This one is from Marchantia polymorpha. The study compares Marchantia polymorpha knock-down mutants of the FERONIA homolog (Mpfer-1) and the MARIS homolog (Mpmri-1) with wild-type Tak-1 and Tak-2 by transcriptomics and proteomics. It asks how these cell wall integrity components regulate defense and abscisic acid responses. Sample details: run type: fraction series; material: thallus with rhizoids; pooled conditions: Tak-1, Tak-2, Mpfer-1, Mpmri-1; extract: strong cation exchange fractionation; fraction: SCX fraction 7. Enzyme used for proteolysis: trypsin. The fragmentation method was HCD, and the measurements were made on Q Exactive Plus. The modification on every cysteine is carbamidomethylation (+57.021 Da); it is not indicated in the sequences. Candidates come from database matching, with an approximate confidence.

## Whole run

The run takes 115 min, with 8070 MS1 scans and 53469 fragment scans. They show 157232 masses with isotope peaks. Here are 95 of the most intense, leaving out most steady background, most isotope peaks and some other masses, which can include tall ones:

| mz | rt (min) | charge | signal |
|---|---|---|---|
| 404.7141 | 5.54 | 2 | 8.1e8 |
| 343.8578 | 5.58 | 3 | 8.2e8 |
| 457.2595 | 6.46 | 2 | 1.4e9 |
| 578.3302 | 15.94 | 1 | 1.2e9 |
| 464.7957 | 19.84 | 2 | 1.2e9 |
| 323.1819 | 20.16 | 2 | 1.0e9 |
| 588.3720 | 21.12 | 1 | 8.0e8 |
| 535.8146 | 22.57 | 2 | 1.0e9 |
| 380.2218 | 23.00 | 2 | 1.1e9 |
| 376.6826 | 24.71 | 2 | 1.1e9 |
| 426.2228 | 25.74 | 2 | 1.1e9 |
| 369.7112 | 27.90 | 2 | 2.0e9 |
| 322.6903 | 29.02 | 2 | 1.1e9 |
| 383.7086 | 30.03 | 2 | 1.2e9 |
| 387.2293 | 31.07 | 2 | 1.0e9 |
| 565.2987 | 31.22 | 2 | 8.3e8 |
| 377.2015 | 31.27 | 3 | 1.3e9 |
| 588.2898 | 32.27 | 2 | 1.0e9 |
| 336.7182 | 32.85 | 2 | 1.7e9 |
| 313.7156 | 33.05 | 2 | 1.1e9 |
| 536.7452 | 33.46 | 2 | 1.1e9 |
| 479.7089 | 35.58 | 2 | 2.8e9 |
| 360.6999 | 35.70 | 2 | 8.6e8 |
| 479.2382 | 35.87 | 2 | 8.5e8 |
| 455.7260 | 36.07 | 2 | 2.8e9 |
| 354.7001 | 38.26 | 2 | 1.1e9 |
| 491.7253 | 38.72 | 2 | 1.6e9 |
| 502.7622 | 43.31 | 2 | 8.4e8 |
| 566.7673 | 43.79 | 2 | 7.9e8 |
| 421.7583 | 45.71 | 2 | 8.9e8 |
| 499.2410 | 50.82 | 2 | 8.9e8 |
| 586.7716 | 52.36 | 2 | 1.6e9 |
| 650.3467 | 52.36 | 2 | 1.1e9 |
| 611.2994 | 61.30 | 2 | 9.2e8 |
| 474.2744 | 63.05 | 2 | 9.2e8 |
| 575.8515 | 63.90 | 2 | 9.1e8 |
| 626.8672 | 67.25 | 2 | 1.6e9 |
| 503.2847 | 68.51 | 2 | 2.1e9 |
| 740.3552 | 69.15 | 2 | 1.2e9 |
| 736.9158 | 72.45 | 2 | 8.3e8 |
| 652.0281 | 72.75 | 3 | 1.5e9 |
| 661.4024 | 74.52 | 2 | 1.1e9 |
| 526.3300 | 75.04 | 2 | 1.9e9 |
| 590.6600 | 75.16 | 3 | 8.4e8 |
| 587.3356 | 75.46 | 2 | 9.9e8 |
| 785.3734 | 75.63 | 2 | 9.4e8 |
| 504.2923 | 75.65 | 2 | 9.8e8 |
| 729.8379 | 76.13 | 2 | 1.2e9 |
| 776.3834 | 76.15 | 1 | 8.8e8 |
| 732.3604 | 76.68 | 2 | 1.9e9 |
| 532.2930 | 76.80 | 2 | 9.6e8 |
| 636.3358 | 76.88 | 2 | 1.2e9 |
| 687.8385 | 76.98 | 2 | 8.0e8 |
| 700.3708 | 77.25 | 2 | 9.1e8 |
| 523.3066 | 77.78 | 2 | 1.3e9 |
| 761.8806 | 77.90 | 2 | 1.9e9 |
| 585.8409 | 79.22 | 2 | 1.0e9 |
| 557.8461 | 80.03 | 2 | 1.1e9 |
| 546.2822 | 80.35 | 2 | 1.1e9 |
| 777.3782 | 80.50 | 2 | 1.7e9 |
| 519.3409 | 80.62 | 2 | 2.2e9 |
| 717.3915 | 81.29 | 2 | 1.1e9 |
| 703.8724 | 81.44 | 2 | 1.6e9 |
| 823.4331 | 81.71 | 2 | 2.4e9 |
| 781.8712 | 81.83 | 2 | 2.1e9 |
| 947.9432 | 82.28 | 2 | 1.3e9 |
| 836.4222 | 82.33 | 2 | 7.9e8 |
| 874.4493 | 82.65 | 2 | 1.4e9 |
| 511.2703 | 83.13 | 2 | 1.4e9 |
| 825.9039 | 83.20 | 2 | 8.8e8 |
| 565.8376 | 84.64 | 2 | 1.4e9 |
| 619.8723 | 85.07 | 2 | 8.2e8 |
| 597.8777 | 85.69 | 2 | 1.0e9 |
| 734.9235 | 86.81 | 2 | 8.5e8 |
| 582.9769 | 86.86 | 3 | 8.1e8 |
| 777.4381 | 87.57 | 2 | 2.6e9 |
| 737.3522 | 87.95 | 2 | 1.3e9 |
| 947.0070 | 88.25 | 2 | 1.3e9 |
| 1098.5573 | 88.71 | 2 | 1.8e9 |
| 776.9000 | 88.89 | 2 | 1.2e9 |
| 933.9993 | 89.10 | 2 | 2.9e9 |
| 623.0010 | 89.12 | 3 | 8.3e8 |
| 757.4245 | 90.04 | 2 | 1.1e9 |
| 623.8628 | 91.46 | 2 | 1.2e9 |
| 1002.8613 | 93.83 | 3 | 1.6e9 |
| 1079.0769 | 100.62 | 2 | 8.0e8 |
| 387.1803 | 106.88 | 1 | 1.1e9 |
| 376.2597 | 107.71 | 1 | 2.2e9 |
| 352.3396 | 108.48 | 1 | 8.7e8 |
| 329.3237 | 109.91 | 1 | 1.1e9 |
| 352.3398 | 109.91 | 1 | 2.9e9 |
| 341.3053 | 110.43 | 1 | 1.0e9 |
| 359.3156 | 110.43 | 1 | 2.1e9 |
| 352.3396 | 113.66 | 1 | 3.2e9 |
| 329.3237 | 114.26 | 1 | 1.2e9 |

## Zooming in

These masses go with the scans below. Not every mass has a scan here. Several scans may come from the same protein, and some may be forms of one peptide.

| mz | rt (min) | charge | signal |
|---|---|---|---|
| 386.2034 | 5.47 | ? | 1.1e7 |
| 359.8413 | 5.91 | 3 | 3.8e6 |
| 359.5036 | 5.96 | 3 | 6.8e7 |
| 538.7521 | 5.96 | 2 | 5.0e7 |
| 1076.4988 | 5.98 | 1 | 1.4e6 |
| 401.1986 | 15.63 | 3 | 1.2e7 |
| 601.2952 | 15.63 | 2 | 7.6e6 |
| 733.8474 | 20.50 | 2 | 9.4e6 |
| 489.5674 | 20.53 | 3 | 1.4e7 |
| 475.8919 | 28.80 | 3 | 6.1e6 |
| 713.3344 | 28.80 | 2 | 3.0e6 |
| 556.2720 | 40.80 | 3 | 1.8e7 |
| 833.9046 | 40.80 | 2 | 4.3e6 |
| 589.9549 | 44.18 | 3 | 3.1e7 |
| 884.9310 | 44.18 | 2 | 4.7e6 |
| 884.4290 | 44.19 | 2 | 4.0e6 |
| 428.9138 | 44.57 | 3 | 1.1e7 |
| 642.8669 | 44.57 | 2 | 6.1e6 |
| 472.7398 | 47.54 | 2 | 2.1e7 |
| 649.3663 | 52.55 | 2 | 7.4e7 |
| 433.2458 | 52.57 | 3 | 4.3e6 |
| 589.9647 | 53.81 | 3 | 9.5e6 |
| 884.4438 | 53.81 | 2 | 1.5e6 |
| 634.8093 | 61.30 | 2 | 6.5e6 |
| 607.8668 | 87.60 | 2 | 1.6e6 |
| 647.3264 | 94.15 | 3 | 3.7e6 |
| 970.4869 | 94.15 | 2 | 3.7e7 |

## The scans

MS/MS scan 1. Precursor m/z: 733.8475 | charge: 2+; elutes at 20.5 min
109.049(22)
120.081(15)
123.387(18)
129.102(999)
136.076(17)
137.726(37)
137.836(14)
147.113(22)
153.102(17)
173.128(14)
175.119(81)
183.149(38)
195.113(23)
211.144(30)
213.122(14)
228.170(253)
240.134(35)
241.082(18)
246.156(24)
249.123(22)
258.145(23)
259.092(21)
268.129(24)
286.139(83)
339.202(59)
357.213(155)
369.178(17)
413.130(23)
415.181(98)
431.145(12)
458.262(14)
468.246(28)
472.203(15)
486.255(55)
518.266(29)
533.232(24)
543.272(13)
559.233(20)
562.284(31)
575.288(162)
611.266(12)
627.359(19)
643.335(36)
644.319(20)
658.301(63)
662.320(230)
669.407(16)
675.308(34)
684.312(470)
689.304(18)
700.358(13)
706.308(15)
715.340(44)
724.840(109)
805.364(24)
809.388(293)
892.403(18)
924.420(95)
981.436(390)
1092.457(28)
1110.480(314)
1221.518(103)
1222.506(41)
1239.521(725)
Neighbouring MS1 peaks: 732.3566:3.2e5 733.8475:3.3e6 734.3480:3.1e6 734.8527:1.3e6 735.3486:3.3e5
Annotated peaks:
y12	1239.521
y13^2	684.312
y10	981.436
y11	1110.480
y8	809.388
b2	228.170
y7	662.320
y6	575.288
b3	357.213
precursor-H2O^2	724.840
y9	924.420
y1	175.119
b6	658.301
b3-H2O	339.202
b4	486.255
internal KE-H2O	240.134
y13-H2O^2	675.308
b2-NH3	211.144
y5	518.266
b4-H2O	468.246
y2	246.156
b7	805.364
internal KE	258.145
internal EE	259.092
b8	892.403
internal EE-H2O	241.082
immonium F	120.081
a4	458.262
b5	543.272
b12^2	611.266
Candidates, best first: {"VKEEGDFSGGSQAR": "confident"}
Protein: RRM domain-containing protein (AXG93_2528s1480, A0A176WR57)

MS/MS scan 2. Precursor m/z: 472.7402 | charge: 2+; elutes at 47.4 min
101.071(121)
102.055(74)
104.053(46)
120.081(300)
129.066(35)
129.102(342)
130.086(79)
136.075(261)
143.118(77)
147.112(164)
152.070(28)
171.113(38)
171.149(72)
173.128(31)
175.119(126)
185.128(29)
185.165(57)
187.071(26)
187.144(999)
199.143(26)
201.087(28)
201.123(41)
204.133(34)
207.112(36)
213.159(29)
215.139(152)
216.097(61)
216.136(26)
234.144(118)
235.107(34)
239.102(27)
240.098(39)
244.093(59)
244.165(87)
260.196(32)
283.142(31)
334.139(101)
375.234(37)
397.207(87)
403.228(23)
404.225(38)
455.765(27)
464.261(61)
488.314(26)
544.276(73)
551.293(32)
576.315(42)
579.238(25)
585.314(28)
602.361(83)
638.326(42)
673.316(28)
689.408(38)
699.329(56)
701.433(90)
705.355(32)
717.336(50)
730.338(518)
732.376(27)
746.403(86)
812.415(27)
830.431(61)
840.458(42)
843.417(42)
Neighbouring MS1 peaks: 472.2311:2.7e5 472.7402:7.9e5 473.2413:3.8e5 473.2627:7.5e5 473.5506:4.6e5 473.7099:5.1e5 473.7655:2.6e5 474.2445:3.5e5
Annotated peaks:
a2	187.144
y6	730.338
y1-H2O	129.102
immonium F	120.081
immonium Y	136.075
y1	147.112
b2	215.139
y2	234.144
internal GEF	334.139
a3	244.165
y3	397.207
y1-NH3	130.086
internal LG-CO	143.118
immonium E	102.055
y4	544.276
y7	843.417
internal LG	171.113
y5	673.316
internal GE	187.071
y2-H2O	216.136
Candidates, best first: {"TLGEFYSK": "confident"}
Protein: Uncharacterized protein (AXG93_2402s1210, A0A176VUU0)

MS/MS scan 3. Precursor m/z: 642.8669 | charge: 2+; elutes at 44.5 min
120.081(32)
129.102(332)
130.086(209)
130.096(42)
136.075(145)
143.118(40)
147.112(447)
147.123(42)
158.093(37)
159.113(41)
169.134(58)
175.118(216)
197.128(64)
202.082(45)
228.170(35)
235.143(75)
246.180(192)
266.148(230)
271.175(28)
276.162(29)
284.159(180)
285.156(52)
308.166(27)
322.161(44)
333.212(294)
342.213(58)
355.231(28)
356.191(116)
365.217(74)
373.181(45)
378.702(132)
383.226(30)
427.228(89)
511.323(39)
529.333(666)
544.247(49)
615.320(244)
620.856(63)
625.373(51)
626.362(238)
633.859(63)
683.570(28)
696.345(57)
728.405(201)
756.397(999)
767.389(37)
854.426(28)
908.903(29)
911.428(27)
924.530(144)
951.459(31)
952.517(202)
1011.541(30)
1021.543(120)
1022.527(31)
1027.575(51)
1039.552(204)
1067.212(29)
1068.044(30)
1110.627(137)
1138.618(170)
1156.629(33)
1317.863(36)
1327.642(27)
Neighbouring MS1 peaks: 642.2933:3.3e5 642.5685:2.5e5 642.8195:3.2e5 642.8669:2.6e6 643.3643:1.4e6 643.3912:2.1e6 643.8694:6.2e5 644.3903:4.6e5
Annotated peaks:
b7	756.397
y5	529.333
y1	147.112
y1-H2O	129.102
y3	333.212
internal PVS-H2O	266.148
y1-NH3	130.086
b10	1039.552
b9	952.517
a7	728.405
y2	246.180
internal PVS	284.159
b11	1138.618
a11	1110.627
b7^2	378.702
b10-H2O	1021.543
b8^2	427.228
internal PV	197.128
precursor-H2O^2	633.859
internal PV-CO	169.134
y10	1027.575
b5	544.247
b3	373.181
b6^2	322.161
y5-H2O	511.323
y2-H2O	228.170
b10-NH3	1022.527
internal PVSV	383.226
Candidates, best first: {"TRDGNVIPVSVK": "confident"}
Protein: Protein groES (AXG93_3016s1000, A0A176WBN8)

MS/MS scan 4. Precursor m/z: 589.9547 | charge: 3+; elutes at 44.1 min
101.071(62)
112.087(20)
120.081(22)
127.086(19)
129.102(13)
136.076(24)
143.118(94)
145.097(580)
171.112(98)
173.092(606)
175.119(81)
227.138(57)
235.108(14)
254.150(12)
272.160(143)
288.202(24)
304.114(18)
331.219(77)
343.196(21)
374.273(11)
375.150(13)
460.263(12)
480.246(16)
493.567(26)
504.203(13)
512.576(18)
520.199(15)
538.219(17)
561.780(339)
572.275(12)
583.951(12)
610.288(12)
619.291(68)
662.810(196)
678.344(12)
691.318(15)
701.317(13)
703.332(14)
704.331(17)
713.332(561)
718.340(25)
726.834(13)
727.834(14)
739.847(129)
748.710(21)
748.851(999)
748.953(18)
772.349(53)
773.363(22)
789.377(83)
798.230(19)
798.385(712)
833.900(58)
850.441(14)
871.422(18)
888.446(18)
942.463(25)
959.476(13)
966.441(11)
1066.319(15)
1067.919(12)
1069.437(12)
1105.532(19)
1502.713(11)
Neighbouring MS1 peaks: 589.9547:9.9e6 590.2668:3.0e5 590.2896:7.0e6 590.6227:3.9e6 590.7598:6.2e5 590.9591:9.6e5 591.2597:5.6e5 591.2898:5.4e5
Annotated peaks:
y13^2	748.851
y14^2	798.385
b2	173.092
a2	145.097
y12^2	713.332
y9^2	561.780
y11^2	662.810
b3	272.160
y13-H2O^2	739.847
internal AV	171.112
internal AV-CO	143.118
y6	789.377
y1	175.119
y2	331.219
y10^2	619.291
y15^2	833.900
y6-NH3	772.349
y8-NH3	942.463
y5	718.340
immonium Y	136.076
b4	343.196
immonium R-NH3	112.087
y9-NH3	1105.532
y7	888.446
y7-NH3	871.422
internal TSD	304.114
y12-H2O^2	704.331
y8^2	480.246
internal YA	235.108
internal ATSD	375.150
y8	959.476
y5-NH3	701.317
y3	460.263
y10-H2O^2	610.288
precursor-H2O^3	583.951
y4-NH3	572.275
b3-H2O	254.150
Candidates, best first: {"TAVATSDYAVAEEERR": "confident"}
Protein: RNA helicase (AXG93_1615s1420, A0A176VUK2)

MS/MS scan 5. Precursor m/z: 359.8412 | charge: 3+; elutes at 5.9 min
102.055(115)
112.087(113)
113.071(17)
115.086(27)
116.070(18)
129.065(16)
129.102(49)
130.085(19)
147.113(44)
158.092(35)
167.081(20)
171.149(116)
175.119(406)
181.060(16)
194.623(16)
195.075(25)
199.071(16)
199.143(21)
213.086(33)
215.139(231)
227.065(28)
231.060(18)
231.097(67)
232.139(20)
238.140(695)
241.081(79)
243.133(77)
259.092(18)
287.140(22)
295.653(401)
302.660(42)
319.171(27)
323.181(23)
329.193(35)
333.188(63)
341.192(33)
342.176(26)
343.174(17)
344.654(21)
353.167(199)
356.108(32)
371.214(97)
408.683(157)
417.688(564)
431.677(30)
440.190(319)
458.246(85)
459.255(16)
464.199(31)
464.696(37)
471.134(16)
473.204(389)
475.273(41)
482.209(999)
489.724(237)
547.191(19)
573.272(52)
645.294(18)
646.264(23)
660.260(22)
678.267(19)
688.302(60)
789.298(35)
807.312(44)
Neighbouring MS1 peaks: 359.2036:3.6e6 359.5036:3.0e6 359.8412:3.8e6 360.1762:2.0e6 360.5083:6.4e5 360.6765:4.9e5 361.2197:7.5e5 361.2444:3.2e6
Annotated peaks:
y8^2	482.209
y4^2	238.140
y7^2	417.688
y1	175.119
y5^2	295.653
y8-H2O^2	473.204
a2	215.139
y6^2	353.167
y7-H2O^2	408.683
immonium E	102.055
immonium R-NH3	112.087
y3-NH3	371.214
y4-NH3	458.246
internal EE-H2O	241.081
b2	243.133
internal EE-CO	231.097
y6-NH3	688.302
y5-NH3	573.272
y4	475.273
y1-NH3	158.092
y5-NH3^2	287.140
y6-NH3^2	344.654
internal EE	259.092
internal DD	231.060
y3^2	194.623
Candidates, best first: {"IEEDDSGRR with an M+1 precursor": "fairly confident"}
Protein: RNA helicase (AXG93_1615s1420, A0A176VUK2)

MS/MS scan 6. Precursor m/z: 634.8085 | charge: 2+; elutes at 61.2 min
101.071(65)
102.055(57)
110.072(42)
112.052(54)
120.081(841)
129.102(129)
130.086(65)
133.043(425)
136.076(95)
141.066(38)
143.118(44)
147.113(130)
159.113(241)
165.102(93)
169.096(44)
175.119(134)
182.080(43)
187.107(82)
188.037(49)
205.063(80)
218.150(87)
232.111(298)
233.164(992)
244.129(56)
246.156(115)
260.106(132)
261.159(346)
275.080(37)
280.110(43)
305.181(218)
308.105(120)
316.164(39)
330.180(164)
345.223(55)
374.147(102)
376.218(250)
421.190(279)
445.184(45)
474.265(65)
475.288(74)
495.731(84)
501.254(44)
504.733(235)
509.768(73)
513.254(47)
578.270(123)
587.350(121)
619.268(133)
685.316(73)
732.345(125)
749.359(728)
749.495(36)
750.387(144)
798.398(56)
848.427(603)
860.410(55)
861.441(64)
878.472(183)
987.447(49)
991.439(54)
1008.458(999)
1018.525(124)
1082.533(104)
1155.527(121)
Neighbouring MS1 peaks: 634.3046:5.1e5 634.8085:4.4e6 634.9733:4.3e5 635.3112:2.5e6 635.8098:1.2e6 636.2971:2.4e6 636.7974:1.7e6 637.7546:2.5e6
Annotated peaks:
y9	1008.458
a2	233.164
immonium F	120.081
y7	749.359
y8	848.427
immonium C(cam)	133.043
b2	261.159
internal CV-CO	232.111
b3	421.190
y4	376.218
y9^2	504.733
y3	305.181
internal CV	260.106
y1	147.113
y1-H2O	129.102
y10^2	578.270
y10	1155.527
internal FC	308.105
internal CVN	374.147
y2	218.150
y9-H2O^2	495.731
y5	475.288
y1-NH3	130.086
y9-NH3	991.439
internal NCVA	445.184
internal FC-CO	280.110
internal NC	275.080
Candidates, best first: {"LFCVNCVASAK": "confident"}
Protein: RNA helicase (AXG93_1615s1420, A0A176VUK2)

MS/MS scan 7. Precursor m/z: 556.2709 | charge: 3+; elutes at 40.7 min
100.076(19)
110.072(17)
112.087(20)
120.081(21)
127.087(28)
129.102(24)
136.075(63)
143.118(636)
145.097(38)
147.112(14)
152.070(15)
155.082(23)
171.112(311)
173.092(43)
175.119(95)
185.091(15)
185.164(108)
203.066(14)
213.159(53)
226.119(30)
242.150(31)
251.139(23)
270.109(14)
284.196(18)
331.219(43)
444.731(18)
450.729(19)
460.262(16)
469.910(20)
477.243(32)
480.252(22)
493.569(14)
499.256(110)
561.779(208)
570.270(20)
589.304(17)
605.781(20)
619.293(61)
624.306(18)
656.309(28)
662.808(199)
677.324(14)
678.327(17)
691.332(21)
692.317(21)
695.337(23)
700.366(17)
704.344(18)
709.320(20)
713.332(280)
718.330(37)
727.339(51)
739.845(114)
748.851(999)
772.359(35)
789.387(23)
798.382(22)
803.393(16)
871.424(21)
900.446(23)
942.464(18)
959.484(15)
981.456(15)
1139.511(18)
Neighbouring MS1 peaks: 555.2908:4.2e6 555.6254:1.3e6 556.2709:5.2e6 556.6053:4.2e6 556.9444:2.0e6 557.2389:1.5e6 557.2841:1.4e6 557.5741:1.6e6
Relative to scan 4, the neutral mass is about 101.05 Da lighter. The peaks in common include scan 4's y8, y8^2, y9^2, y10^2, y11^2, y12^2, y13^2 and y14^2. Shifted by that mass: that scan's b3 to 171.112 (b2 here), b4 to 242.150 (b3 here).
Annotated peaks:
y13^2	748.851
a2	143.118
b2	171.112
y12^2	713.332
y9^2	561.779
y11^2	662.808
y13-H2O^2	739.845
y1	175.119
immonium Y	136.075
y10^2	619.293
internal AT	173.092
y2	331.219
internal AT-CO	145.097
y6-NH3	772.359
b3	242.150
internal AT-H2O	155.082
y6	789.387
y8^2	480.252
y14^2	798.382
y7-NH3	871.424
immonium R-NH3	112.087
y8-NH3	942.464
y7^2	444.731
y4	589.304
y3	460.262
y8	959.484
internal SD	203.066
Candidates, best first: {"AVATSDYAVAEEERR": "confident"}
Protein: RNA helicase (AXG93_1615s1420, A0A176VUK2)

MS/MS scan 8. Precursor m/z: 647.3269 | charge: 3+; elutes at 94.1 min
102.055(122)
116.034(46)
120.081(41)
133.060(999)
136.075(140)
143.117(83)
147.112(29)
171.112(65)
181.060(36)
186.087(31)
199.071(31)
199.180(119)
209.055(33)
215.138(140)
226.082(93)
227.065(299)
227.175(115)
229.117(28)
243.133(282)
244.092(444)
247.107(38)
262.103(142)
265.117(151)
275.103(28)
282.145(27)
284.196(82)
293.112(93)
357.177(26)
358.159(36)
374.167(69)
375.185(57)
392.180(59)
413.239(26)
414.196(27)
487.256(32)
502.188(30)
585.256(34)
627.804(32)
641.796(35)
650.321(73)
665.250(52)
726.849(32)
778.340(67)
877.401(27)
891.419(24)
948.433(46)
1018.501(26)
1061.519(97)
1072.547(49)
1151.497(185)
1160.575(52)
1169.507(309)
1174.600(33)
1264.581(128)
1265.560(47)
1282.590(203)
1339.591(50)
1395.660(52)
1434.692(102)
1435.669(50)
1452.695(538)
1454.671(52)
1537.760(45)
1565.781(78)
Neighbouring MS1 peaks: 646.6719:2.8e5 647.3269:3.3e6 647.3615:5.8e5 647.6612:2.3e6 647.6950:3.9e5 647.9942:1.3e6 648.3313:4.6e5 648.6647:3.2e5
Annotated peaks:
y1	133.060
b12	1452.695
y2-H2O	244.092
b9	1169.507
internal LE	243.133
b10	1282.590
b9-H2O	1151.497
a2	265.117
y2	262.103
immonium Y	136.075
internal LE-CO	215.138
b10-H2O	1264.581
a1	102.055
internal IL-CO	199.180
internal IL	227.175
b12-H2O	1434.692
b2	293.112
internal LG-CO	143.117
internal ILG	284.196
b13	1565.781
b5-H2O	650.321
b3-H2O	374.167
internal LG	171.112
b3	392.180
y3	375.185
b11	1395.660
b12-NH3	1435.669
b10-NH3	1265.560
y1-NH3	116.034
y3-NH3	358.159
b10^2	641.796
b9^2	585.256
b4-H2O	487.256
b12^2	726.849
internal RDDD	502.188
b2-H2O	275.103
internal DI	229.117
y3-H2O	357.177
internal GILE	413.239
Candidates, best first: {"EYVLYRDDDILGILEN": "confident"}
Protein: Protein groES (AXG93_3016s1000, A0A176WBN8)

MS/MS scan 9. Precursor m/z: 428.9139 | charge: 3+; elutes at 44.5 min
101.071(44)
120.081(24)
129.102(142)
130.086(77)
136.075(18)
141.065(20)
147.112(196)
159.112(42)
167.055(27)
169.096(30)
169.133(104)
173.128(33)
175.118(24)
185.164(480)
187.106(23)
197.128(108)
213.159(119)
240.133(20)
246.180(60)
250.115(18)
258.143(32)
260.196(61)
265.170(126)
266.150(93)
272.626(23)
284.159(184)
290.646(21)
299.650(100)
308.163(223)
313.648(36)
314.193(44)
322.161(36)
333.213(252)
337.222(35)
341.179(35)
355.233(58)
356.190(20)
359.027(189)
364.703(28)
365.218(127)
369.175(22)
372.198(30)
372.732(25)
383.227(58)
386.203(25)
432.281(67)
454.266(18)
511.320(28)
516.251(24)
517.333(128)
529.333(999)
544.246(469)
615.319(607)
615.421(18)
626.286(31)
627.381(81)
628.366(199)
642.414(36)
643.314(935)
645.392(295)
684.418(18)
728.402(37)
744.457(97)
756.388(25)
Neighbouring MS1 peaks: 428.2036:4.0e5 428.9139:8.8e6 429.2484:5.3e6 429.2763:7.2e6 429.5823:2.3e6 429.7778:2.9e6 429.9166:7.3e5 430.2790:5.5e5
Same neutral mass as scan 3, in a different charge state and at about the same time. Shared peaks include that scan's b5, b6^2, y1, y2, y3 and y5.
Annotated peaks:
y5	529.333
b6	643.314
a6	615.319
internal VI-CO	185.164
b5	544.246
y3	333.213
y1	147.112
internal PVS	284.159
y1-H2O	129.102
y5^2	265.170
internal VI	213.159
internal PV	197.128
internal PV-CO	169.133
internal PVS-H2O	266.150
y1-NH3	130.086
y4	432.281
y2	246.180
internal PVSV	383.227
internal VS-CO	159.112
b6-NH3^2	313.648
y6	642.414
b6^2	322.161
b6-NH3	626.286
internal VS-H2O	169.096
y5-H2O	511.320
a5	516.251
b5^2	272.626
internal VS	187.106
Candidates, best first: {"TRDGNVIPVSVK": "confident"}
Protein: Protein groES (AXG93_3016s1000, A0A176WBN8)

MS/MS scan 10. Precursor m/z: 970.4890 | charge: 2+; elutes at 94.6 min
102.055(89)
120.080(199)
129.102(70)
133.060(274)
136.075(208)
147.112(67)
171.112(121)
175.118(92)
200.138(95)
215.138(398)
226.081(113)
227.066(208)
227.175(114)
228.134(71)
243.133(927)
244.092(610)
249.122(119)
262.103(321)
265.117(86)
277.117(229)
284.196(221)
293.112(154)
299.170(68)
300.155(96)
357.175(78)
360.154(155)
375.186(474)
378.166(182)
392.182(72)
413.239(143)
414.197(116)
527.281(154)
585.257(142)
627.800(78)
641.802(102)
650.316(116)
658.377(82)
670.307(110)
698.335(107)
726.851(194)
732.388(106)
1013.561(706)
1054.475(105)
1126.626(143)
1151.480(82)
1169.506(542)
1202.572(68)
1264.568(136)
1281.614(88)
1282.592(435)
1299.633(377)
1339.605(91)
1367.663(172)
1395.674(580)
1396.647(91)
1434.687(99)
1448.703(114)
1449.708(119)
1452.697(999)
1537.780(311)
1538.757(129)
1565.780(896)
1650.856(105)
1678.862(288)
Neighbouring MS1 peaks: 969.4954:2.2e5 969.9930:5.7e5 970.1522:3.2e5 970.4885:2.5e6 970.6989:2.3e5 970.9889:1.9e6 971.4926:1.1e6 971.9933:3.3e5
The same neutral mass as scan 8, at another charge and at about the same time. The peaks in common include that scan's b10^2, b11, b12, b12^2, b13, y1, y2 and y3.
Annotated peaks:
b12	1452.697
internal LE	243.133
b13	1565.780
y2-H2O	244.092
b11	1395.674
b9	1169.506
y3	375.186
b10	1282.592
internal LE-CO	215.138
y2	262.103
a13	1537.780
b14	1678.862
y1	133.060
internal ILG	284.196
immonium Y	136.075
b12^2	726.851
b2	293.112
y5-H2O	527.281
internal GILE	413.239
b9^2	585.257
internal LG	171.112
b5-H2O	650.316
internal IL	227.175
b11^2	698.335
b8	1054.475
b10^2	641.802
b12-H2O	1434.687
a1	102.055
a2	265.117
y6	658.377
y3-H2O	357.175
b3	392.182
Candidates, best first: {"EYVLYRDDDILGILEN": "confident"}
Protein: Protein groES (AXG93_3016s1000, A0A176WBN8)

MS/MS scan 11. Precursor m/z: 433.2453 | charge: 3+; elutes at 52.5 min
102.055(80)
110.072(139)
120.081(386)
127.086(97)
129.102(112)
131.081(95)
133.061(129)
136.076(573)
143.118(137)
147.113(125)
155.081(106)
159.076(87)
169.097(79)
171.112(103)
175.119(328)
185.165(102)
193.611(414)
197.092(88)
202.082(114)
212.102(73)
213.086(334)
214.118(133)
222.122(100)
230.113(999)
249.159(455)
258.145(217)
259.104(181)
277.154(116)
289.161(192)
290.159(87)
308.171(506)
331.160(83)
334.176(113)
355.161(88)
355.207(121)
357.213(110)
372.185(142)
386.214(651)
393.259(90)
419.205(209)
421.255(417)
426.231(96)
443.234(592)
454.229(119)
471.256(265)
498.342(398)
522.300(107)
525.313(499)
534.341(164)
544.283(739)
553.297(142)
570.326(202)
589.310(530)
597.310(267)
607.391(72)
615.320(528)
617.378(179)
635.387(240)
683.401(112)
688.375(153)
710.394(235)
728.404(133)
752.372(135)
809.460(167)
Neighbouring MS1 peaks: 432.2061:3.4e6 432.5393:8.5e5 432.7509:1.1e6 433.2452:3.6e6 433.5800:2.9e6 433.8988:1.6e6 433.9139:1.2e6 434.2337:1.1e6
Annotated peaks:
internal ATG	230.113
y6	544.283
y4	386.214
y5	443.234
y7	615.320
y4^2	193.611
y1	175.119
y7-H2O	597.310
b5	471.256
y8-H2O	710.394
internal SGI	258.145
b6	570.326
y3	289.161
internal NSG	259.104
y9-H2O	809.460
internal NSGI	372.185
b6-NH3	553.297
b2	214.118
y8	728.404
b5-NH3	454.229
b7	683.401
internal SGIV	357.213
y5^2	222.122
b2-NH3	197.092
internal GPG	212.102
Candidates, best first: {"VNSGIVIATGPGGR": "confident"}
Protein: Protein groES (AXG93_3016s1000, A0A176WBN8)

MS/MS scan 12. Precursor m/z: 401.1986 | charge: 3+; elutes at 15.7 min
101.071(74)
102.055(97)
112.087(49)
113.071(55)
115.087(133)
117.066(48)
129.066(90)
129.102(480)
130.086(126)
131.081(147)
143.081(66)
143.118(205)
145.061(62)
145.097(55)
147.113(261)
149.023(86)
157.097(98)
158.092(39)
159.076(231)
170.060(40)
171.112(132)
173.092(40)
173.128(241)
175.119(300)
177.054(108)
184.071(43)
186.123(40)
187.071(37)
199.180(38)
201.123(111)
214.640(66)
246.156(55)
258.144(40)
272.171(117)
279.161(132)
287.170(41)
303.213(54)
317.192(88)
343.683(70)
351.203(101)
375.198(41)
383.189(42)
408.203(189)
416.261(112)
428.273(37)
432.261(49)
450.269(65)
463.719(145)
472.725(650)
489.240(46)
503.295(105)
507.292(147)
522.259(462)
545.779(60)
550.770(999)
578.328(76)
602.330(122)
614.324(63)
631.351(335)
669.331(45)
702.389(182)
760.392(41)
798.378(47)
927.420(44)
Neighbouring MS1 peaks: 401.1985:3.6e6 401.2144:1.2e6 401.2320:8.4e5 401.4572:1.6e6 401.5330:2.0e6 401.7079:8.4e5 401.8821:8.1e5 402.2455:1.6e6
Annotated peaks:
y9^2	550.770
y7^2	472.725
internal GV-CO	129.102
y8^2	522.259
y1	175.119
b2	159.076
y6^2	408.203
a2	131.081
y7-H2O^2	463.719
y4^2	279.161
y2	272.171
internal GV	157.097
immonium E	102.055
y5^2	343.683
y3^2	214.640
immonium R-NH3	112.087
y6-NH3	798.378
y5-NH3	669.331
y7-NH3	927.420
b3	258.144
y1-NH3	158.092
y3	428.273
Candidates, best first: {"TGVEEEERPR": "confident"}
Protein: RRM domain-containing protein (AXG93_2528s1480, A0A176WR57)

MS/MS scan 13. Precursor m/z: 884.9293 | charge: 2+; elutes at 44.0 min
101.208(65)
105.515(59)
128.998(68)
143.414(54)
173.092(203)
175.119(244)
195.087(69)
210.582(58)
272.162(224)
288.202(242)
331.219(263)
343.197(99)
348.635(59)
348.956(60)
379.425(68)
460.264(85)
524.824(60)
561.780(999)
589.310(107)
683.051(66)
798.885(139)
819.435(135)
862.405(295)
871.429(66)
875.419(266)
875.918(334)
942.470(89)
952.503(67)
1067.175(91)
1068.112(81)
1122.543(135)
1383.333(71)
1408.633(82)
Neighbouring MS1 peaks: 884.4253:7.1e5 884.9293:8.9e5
Annotated peaks:
y9^2	561.780
precursor-NH3^2	875.918
b9-H2O	862.405
precursor-H2O^2	875.419
y2	331.219
y1	175.119
b3	272.162
b2	173.092
y9	1122.543
y4	589.310
b4	343.197
y8-NH3	942.470
y3	460.264
y12-NH3	1408.633
y7-NH3	871.429
Candidates, best first: {"TAVATSDYAVAEEERR with an M+1 precursor": "confident"}
Protein: RNA helicase (AXG93_1615s1420, A0A176VUK2)

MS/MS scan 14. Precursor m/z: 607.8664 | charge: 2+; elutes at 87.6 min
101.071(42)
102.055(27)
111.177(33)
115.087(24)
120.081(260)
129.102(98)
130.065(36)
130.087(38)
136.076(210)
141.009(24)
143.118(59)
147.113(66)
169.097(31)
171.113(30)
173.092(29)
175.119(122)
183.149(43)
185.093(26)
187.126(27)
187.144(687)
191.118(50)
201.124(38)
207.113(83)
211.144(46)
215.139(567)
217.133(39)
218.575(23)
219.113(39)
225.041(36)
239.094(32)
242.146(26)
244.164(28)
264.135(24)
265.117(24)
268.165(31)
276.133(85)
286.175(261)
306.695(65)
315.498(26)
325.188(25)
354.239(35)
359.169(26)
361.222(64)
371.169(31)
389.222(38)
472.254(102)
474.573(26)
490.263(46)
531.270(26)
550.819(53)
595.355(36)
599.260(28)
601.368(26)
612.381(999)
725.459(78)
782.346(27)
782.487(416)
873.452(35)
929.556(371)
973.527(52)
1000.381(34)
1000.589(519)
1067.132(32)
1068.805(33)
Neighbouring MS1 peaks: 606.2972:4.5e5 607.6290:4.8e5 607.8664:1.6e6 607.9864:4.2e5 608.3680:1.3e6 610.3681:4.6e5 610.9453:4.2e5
Annotated peaks:
y5	612.381
a2	187.144
b2	215.139
y9	1000.589
y7	782.487
y8	929.556
b3	286.175
immonium F	120.081
y1	175.119
b5-H2O	472.254
internal AFG	276.133
y6	725.459
y5^2	306.695
internal GI-CO	143.118
internal AF-CO	191.118
internal IP	211.144
b5	490.263
internal IP-CO	183.149
internal AF	219.113
y5-NH3	595.355
b3-H2O	268.165
internal GI	171.113
Candidates, best first: {"TLAFGIPIINR": "confident"}
Protein: RNA helicase (AXG93_1615s1420, A0A176VUK2)

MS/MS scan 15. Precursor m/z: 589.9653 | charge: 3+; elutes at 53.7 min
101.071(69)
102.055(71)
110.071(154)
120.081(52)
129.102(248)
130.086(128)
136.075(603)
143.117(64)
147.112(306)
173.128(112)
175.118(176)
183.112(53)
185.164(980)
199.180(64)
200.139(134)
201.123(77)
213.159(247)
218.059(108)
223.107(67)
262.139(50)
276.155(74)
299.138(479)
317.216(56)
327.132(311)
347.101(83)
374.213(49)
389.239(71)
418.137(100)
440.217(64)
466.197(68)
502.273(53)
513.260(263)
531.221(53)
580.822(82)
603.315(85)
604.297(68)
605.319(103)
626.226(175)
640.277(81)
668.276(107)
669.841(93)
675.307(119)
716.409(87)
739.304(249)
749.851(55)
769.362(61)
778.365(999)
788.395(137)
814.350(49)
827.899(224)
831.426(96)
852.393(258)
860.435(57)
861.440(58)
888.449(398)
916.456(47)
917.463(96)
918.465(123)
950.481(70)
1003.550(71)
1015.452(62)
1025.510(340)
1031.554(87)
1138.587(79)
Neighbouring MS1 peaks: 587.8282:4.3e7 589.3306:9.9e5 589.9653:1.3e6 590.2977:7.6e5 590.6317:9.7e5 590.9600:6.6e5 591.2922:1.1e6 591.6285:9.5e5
Annotated peaks:
y14^2	778.365
a2	185.164
y8	888.449
y9	1025.510
y9^2	513.260
b2	213.159
y15^2	827.899
y1	175.118
immonium H	110.071
internal GC	218.059
y11^2	605.319
internal GCEA	418.137
y7	831.426
y12^2	669.841
y6	716.409
y5	603.315
internal GCE	347.101
y10	1138.587
immonium E	102.055
immonium Q	101.071
y14-H2O^2	769.362
y13^2	749.851
y4	502.273
y3	374.213
Candidates, best first: {"LVGCEALHGDITQAQR": "confident"}
Protein: RNA helicase (AXG93_1615s1420, A0A176VUK2)

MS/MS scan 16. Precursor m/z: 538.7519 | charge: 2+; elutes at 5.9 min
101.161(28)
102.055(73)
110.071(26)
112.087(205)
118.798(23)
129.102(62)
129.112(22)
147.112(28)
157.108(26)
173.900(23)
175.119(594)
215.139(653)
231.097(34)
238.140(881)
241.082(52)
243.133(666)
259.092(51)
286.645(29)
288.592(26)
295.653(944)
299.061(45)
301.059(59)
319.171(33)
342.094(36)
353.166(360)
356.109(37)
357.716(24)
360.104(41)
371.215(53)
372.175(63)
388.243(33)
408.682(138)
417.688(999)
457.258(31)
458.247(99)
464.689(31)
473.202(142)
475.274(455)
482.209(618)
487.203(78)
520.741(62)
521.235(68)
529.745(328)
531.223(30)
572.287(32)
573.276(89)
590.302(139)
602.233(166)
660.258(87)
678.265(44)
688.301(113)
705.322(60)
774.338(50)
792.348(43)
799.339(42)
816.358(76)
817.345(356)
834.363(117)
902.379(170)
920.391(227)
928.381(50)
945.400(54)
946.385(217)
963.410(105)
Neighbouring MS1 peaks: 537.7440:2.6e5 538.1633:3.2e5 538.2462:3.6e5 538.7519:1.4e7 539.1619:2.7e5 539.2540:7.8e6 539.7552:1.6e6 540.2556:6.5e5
Annotated peaks:
y7^2	417.688
y5^2	295.653
y4^2	238.140
b2	243.133
a2	215.139
y8^2	482.209
y1	175.119
y4	475.274
y6^2	353.166
y7-NH3	817.345
precursor-H2O^2	529.745
y8-NH3	946.385
immonium R-NH3	112.087
b8	902.379
b5	602.233
y8-H2O^2	473.202
y5	590.302
y7-H2O^2	408.682
y7	834.363
y6-NH3	688.301
y8	963.410
y4-NH3	458.247
y5-NH3	573.276
b4	487.203
y7-H2O	816.358
immonium E	102.055
b3	372.175
y6	705.322
y8-H2O	945.400
y3-NH3	371.215
internal EE-H2O	241.082
internal EE	259.092
internal EDD	360.104
internal EDD-H2O	342.094
internal EE-CO	231.097
y3	388.243
y5-H2O	572.287
y4-H2O	457.258
y5-H2O^2	286.645
y1-H2O	157.108
immonium R	129.112
Candidates, best first: {"IEEDDSGRR": "confident"}
Protein: RNA helicase (AXG93_1615s1420, A0A176VUK2)

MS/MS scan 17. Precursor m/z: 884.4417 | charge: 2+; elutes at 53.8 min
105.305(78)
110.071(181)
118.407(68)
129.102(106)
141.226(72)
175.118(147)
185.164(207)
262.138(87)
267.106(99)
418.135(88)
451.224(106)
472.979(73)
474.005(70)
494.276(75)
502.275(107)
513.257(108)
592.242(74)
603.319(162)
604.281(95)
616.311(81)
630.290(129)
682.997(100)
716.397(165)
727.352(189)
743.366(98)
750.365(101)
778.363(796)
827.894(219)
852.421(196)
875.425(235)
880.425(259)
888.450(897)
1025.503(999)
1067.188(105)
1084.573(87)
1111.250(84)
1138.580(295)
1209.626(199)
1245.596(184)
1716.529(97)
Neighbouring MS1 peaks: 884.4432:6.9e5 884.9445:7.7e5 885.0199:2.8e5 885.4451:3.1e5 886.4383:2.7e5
The same neutral mass as scan 15, in a different charge state and at about the same time. The peaks in common include scan 15's y5, y6, y8, y9, y9^2, y10, y14^2 and y15^2.
Annotated peaks:
y9	1025.503
y8	888.450
y14^2	778.363
y10	1138.580
b8	880.425
precursor-H2O^2	875.425
y15^2	827.894
a2	185.164
y11	1209.626
immonium H	110.071
y6	716.397
y5	603.319
y1	175.118
b6	630.290
y9^2	513.257
y4	502.275
internal EALH	451.224
b7	743.366
internal GCEA	418.135
Candidates, best first: {"LVGCEALHGDITQAQR": "confident"}
Protein: RNA helicase (AXG93_1615s1420, A0A176VUK2)

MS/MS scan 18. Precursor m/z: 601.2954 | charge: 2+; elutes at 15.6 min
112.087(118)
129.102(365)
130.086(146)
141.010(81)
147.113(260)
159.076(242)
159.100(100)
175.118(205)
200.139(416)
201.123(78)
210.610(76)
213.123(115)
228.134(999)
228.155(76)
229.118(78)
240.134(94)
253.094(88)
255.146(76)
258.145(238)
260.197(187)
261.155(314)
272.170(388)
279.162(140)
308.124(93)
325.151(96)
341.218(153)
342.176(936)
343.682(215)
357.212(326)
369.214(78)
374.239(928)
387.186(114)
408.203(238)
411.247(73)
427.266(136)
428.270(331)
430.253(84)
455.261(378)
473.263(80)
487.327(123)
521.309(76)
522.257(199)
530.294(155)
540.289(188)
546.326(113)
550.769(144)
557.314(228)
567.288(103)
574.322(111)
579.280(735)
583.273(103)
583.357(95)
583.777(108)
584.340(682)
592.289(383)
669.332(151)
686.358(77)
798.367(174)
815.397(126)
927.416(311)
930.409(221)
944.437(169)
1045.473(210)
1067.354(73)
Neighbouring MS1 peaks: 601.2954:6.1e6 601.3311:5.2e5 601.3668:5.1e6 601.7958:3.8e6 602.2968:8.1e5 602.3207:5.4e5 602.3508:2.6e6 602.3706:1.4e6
Same neutral mass as scan 12, in a different charge state and at about the same time. Shared peaks include scan 12's b3, y1, y2, y3, y5^2, y6^2, y8^2 and y9^2.
Annotated peaks:
y2	272.170
precursor-H2O^2	592.289
y3	428.270
y7-NH3	927.416
b2	159.076
b3	258.145
y6^2	408.203
y4	557.314
b8	930.409
y5^2	343.682
y1	175.118
y8^2	522.257
y4-NH3	540.289
y6-NH3	798.367
y7	944.437
y5-NH3	669.332
y9^2	550.769
y6	815.397
immonium R-NH3	112.087
b4	387.186
b3-H2O	240.134
y5	686.358
y2-NH3	255.146
y3-NH3	411.247
Candidates, best first: {"TGVEEEERPR": "confident"}
Protein: RRM domain-containing protein (AXG93_2528s1480, A0A176WR57)

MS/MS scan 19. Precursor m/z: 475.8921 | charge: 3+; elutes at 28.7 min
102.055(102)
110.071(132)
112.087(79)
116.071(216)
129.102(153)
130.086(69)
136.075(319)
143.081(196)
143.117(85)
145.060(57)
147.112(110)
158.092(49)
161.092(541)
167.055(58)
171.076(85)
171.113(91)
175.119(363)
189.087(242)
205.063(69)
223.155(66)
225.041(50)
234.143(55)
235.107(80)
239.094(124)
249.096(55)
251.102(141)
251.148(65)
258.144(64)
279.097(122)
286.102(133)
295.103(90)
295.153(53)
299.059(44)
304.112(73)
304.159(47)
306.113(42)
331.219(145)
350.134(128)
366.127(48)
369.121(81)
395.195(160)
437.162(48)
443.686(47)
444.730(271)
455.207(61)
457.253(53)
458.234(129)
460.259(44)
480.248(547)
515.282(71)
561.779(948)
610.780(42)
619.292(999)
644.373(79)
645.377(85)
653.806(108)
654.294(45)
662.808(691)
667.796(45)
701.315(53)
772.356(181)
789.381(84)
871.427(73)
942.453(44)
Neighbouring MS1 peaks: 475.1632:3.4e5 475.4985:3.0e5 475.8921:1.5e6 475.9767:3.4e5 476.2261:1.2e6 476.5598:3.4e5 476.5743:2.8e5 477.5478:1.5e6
Compared with scan 7, the neutral mass is about 241.14 Da lighter. Recurring here: scan 7's y2, y3, y6, y7^2, y8^2, y9^2, y10^2 and y11^2.
Annotated peaks:
y10^2	619.292
y9^2	561.779
y11^2	662.808
y8^2	480.248
a2	161.092
y1	175.119
immonium Y	136.075
y7^2	444.730
b2	189.087
y6-NH3	772.356
y6^2	395.195
y2	331.219
internal DY-CO	251.102
b3-H2O	286.102
internal DYA	350.134
internal DY	279.097
y11-H2O^2	653.806
immonium E	102.055
internal AV	171.113
internal AV-CO	143.117
b2-H2O	171.076
y6	789.381
internal YA	235.107
immonium R-NH3	112.087
b3	304.112
y7-NH3	871.427
y4^2	295.153
y5-NH3	701.315
y1-NH3	158.092
internal SDY	366.127
internal SDYA	437.162
y11-NH3^2	654.294
y3	460.259
y8-NH3	942.453
y10-NH3^2	610.780
Candidates, best first: {"TSDYAVAEEERR": "confident"}
Protein: RNA helicase (AXG93_1615s1420, A0A176VUK2)

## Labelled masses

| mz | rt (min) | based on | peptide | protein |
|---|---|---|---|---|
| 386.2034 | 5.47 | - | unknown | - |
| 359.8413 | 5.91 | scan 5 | IEEDDSGRR with an M+1 precursor | RNA helicase (A0A176VUK2) |
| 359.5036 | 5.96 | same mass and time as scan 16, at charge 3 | IEEDDSGRR | RNA helicase (A0A176VUK2) |
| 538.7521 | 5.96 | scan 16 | IEEDDSGRR | RNA helicase (A0A176VUK2) |
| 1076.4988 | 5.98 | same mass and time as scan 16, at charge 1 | IEEDDSGRR | RNA helicase (A0A176VUK2) |
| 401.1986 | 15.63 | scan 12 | TGVEEEERPR | RRM domain-containing protein (A0A176WR57) |
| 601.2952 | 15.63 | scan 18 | TGVEEEERPR | RRM domain-containing protein (A0A176WR57) |
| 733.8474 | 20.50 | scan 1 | VKEEGDFSGGSQAR | RRM domain-containing protein (A0A176WR57) |
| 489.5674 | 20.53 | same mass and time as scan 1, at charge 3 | VKEEGDFSGGSQAR | RRM domain-containing protein (A0A176WR57) |
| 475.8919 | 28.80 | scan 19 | TSDYAVAEEERR | RNA helicase (A0A176VUK2) |
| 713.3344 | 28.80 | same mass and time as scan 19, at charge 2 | TSDYAVAEEERR | RNA helicase (A0A176VUK2) |
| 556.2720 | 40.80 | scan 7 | AVATSDYAVAEEERR | RNA helicase (A0A176VUK2) |
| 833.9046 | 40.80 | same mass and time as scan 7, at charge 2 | AVATSDYAVAEEERR | RNA helicase (A0A176VUK2) |
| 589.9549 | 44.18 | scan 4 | TAVATSDYAVAEEERR | RNA helicase (A0A176VUK2) |
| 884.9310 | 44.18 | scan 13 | TAVATSDYAVAEEERR with an M+1 precursor | RNA helicase (A0A176VUK2) |
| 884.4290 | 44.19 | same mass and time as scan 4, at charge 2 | TAVATSDYAVAEEERR | RNA helicase (A0A176VUK2) |
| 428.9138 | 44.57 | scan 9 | TRDGNVIPVSVK | Protein groES (A0A176WBN8) |
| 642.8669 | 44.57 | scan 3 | TRDGNVIPVSVK | Protein groES (A0A176WBN8) |
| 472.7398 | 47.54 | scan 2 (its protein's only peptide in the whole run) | TLGEFYSK | Uncharacterized protein (A0A176VUU0) (rests on one peptide) |
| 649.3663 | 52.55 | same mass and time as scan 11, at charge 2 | VNSGIVIATGPGGR | Protein groES (A0A176WBN8) |
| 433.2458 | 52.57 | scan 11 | VNSGIVIATGPGGR | Protein groES (A0A176WBN8) |
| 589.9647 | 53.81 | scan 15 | LVGCEALHGDITQAQR | RNA helicase (A0A176VUK2) |
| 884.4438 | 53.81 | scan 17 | LVGCEALHGDITQAQR | RNA helicase (A0A176VUK2) |
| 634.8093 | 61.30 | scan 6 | LFCVNCVASAK | RNA helicase (A0A176VUK2) |
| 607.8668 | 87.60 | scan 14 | TLAFGIPIINR | RNA helicase (A0A176VUK2) |
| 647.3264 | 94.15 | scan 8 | EYVLYRDDDILGILEN | Protein groES (A0A176WBN8) |
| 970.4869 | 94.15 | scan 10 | EYVLYRDDDILGILEN | Protein groES (A0A176WBN8) |

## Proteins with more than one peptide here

- Scans 1, 12 and 18: 2 peptides of RRM domain-containing protein (AXG93_2528s1480, A0A176WR57). These scans cover residues 225-238 and 751-760 of its 793 residues.
- Scans 3, 8, 9, 10 and 11: 3 peptides of Protein groES (AXG93_3016s1000, A0A176WBN8). These scans cover residues 38-63 and 84-99 of its 99 residues.
- Scans 4, 5, 6, 7, 13, 14, 15, 16, 17 and 19: 7 peptides of RNA helicase (AXG93_1615s1420, A0A176VUK2). These scans cover residues 176-191, 293-303, 467-477, 514-529 and 772-780 of its 966 residues.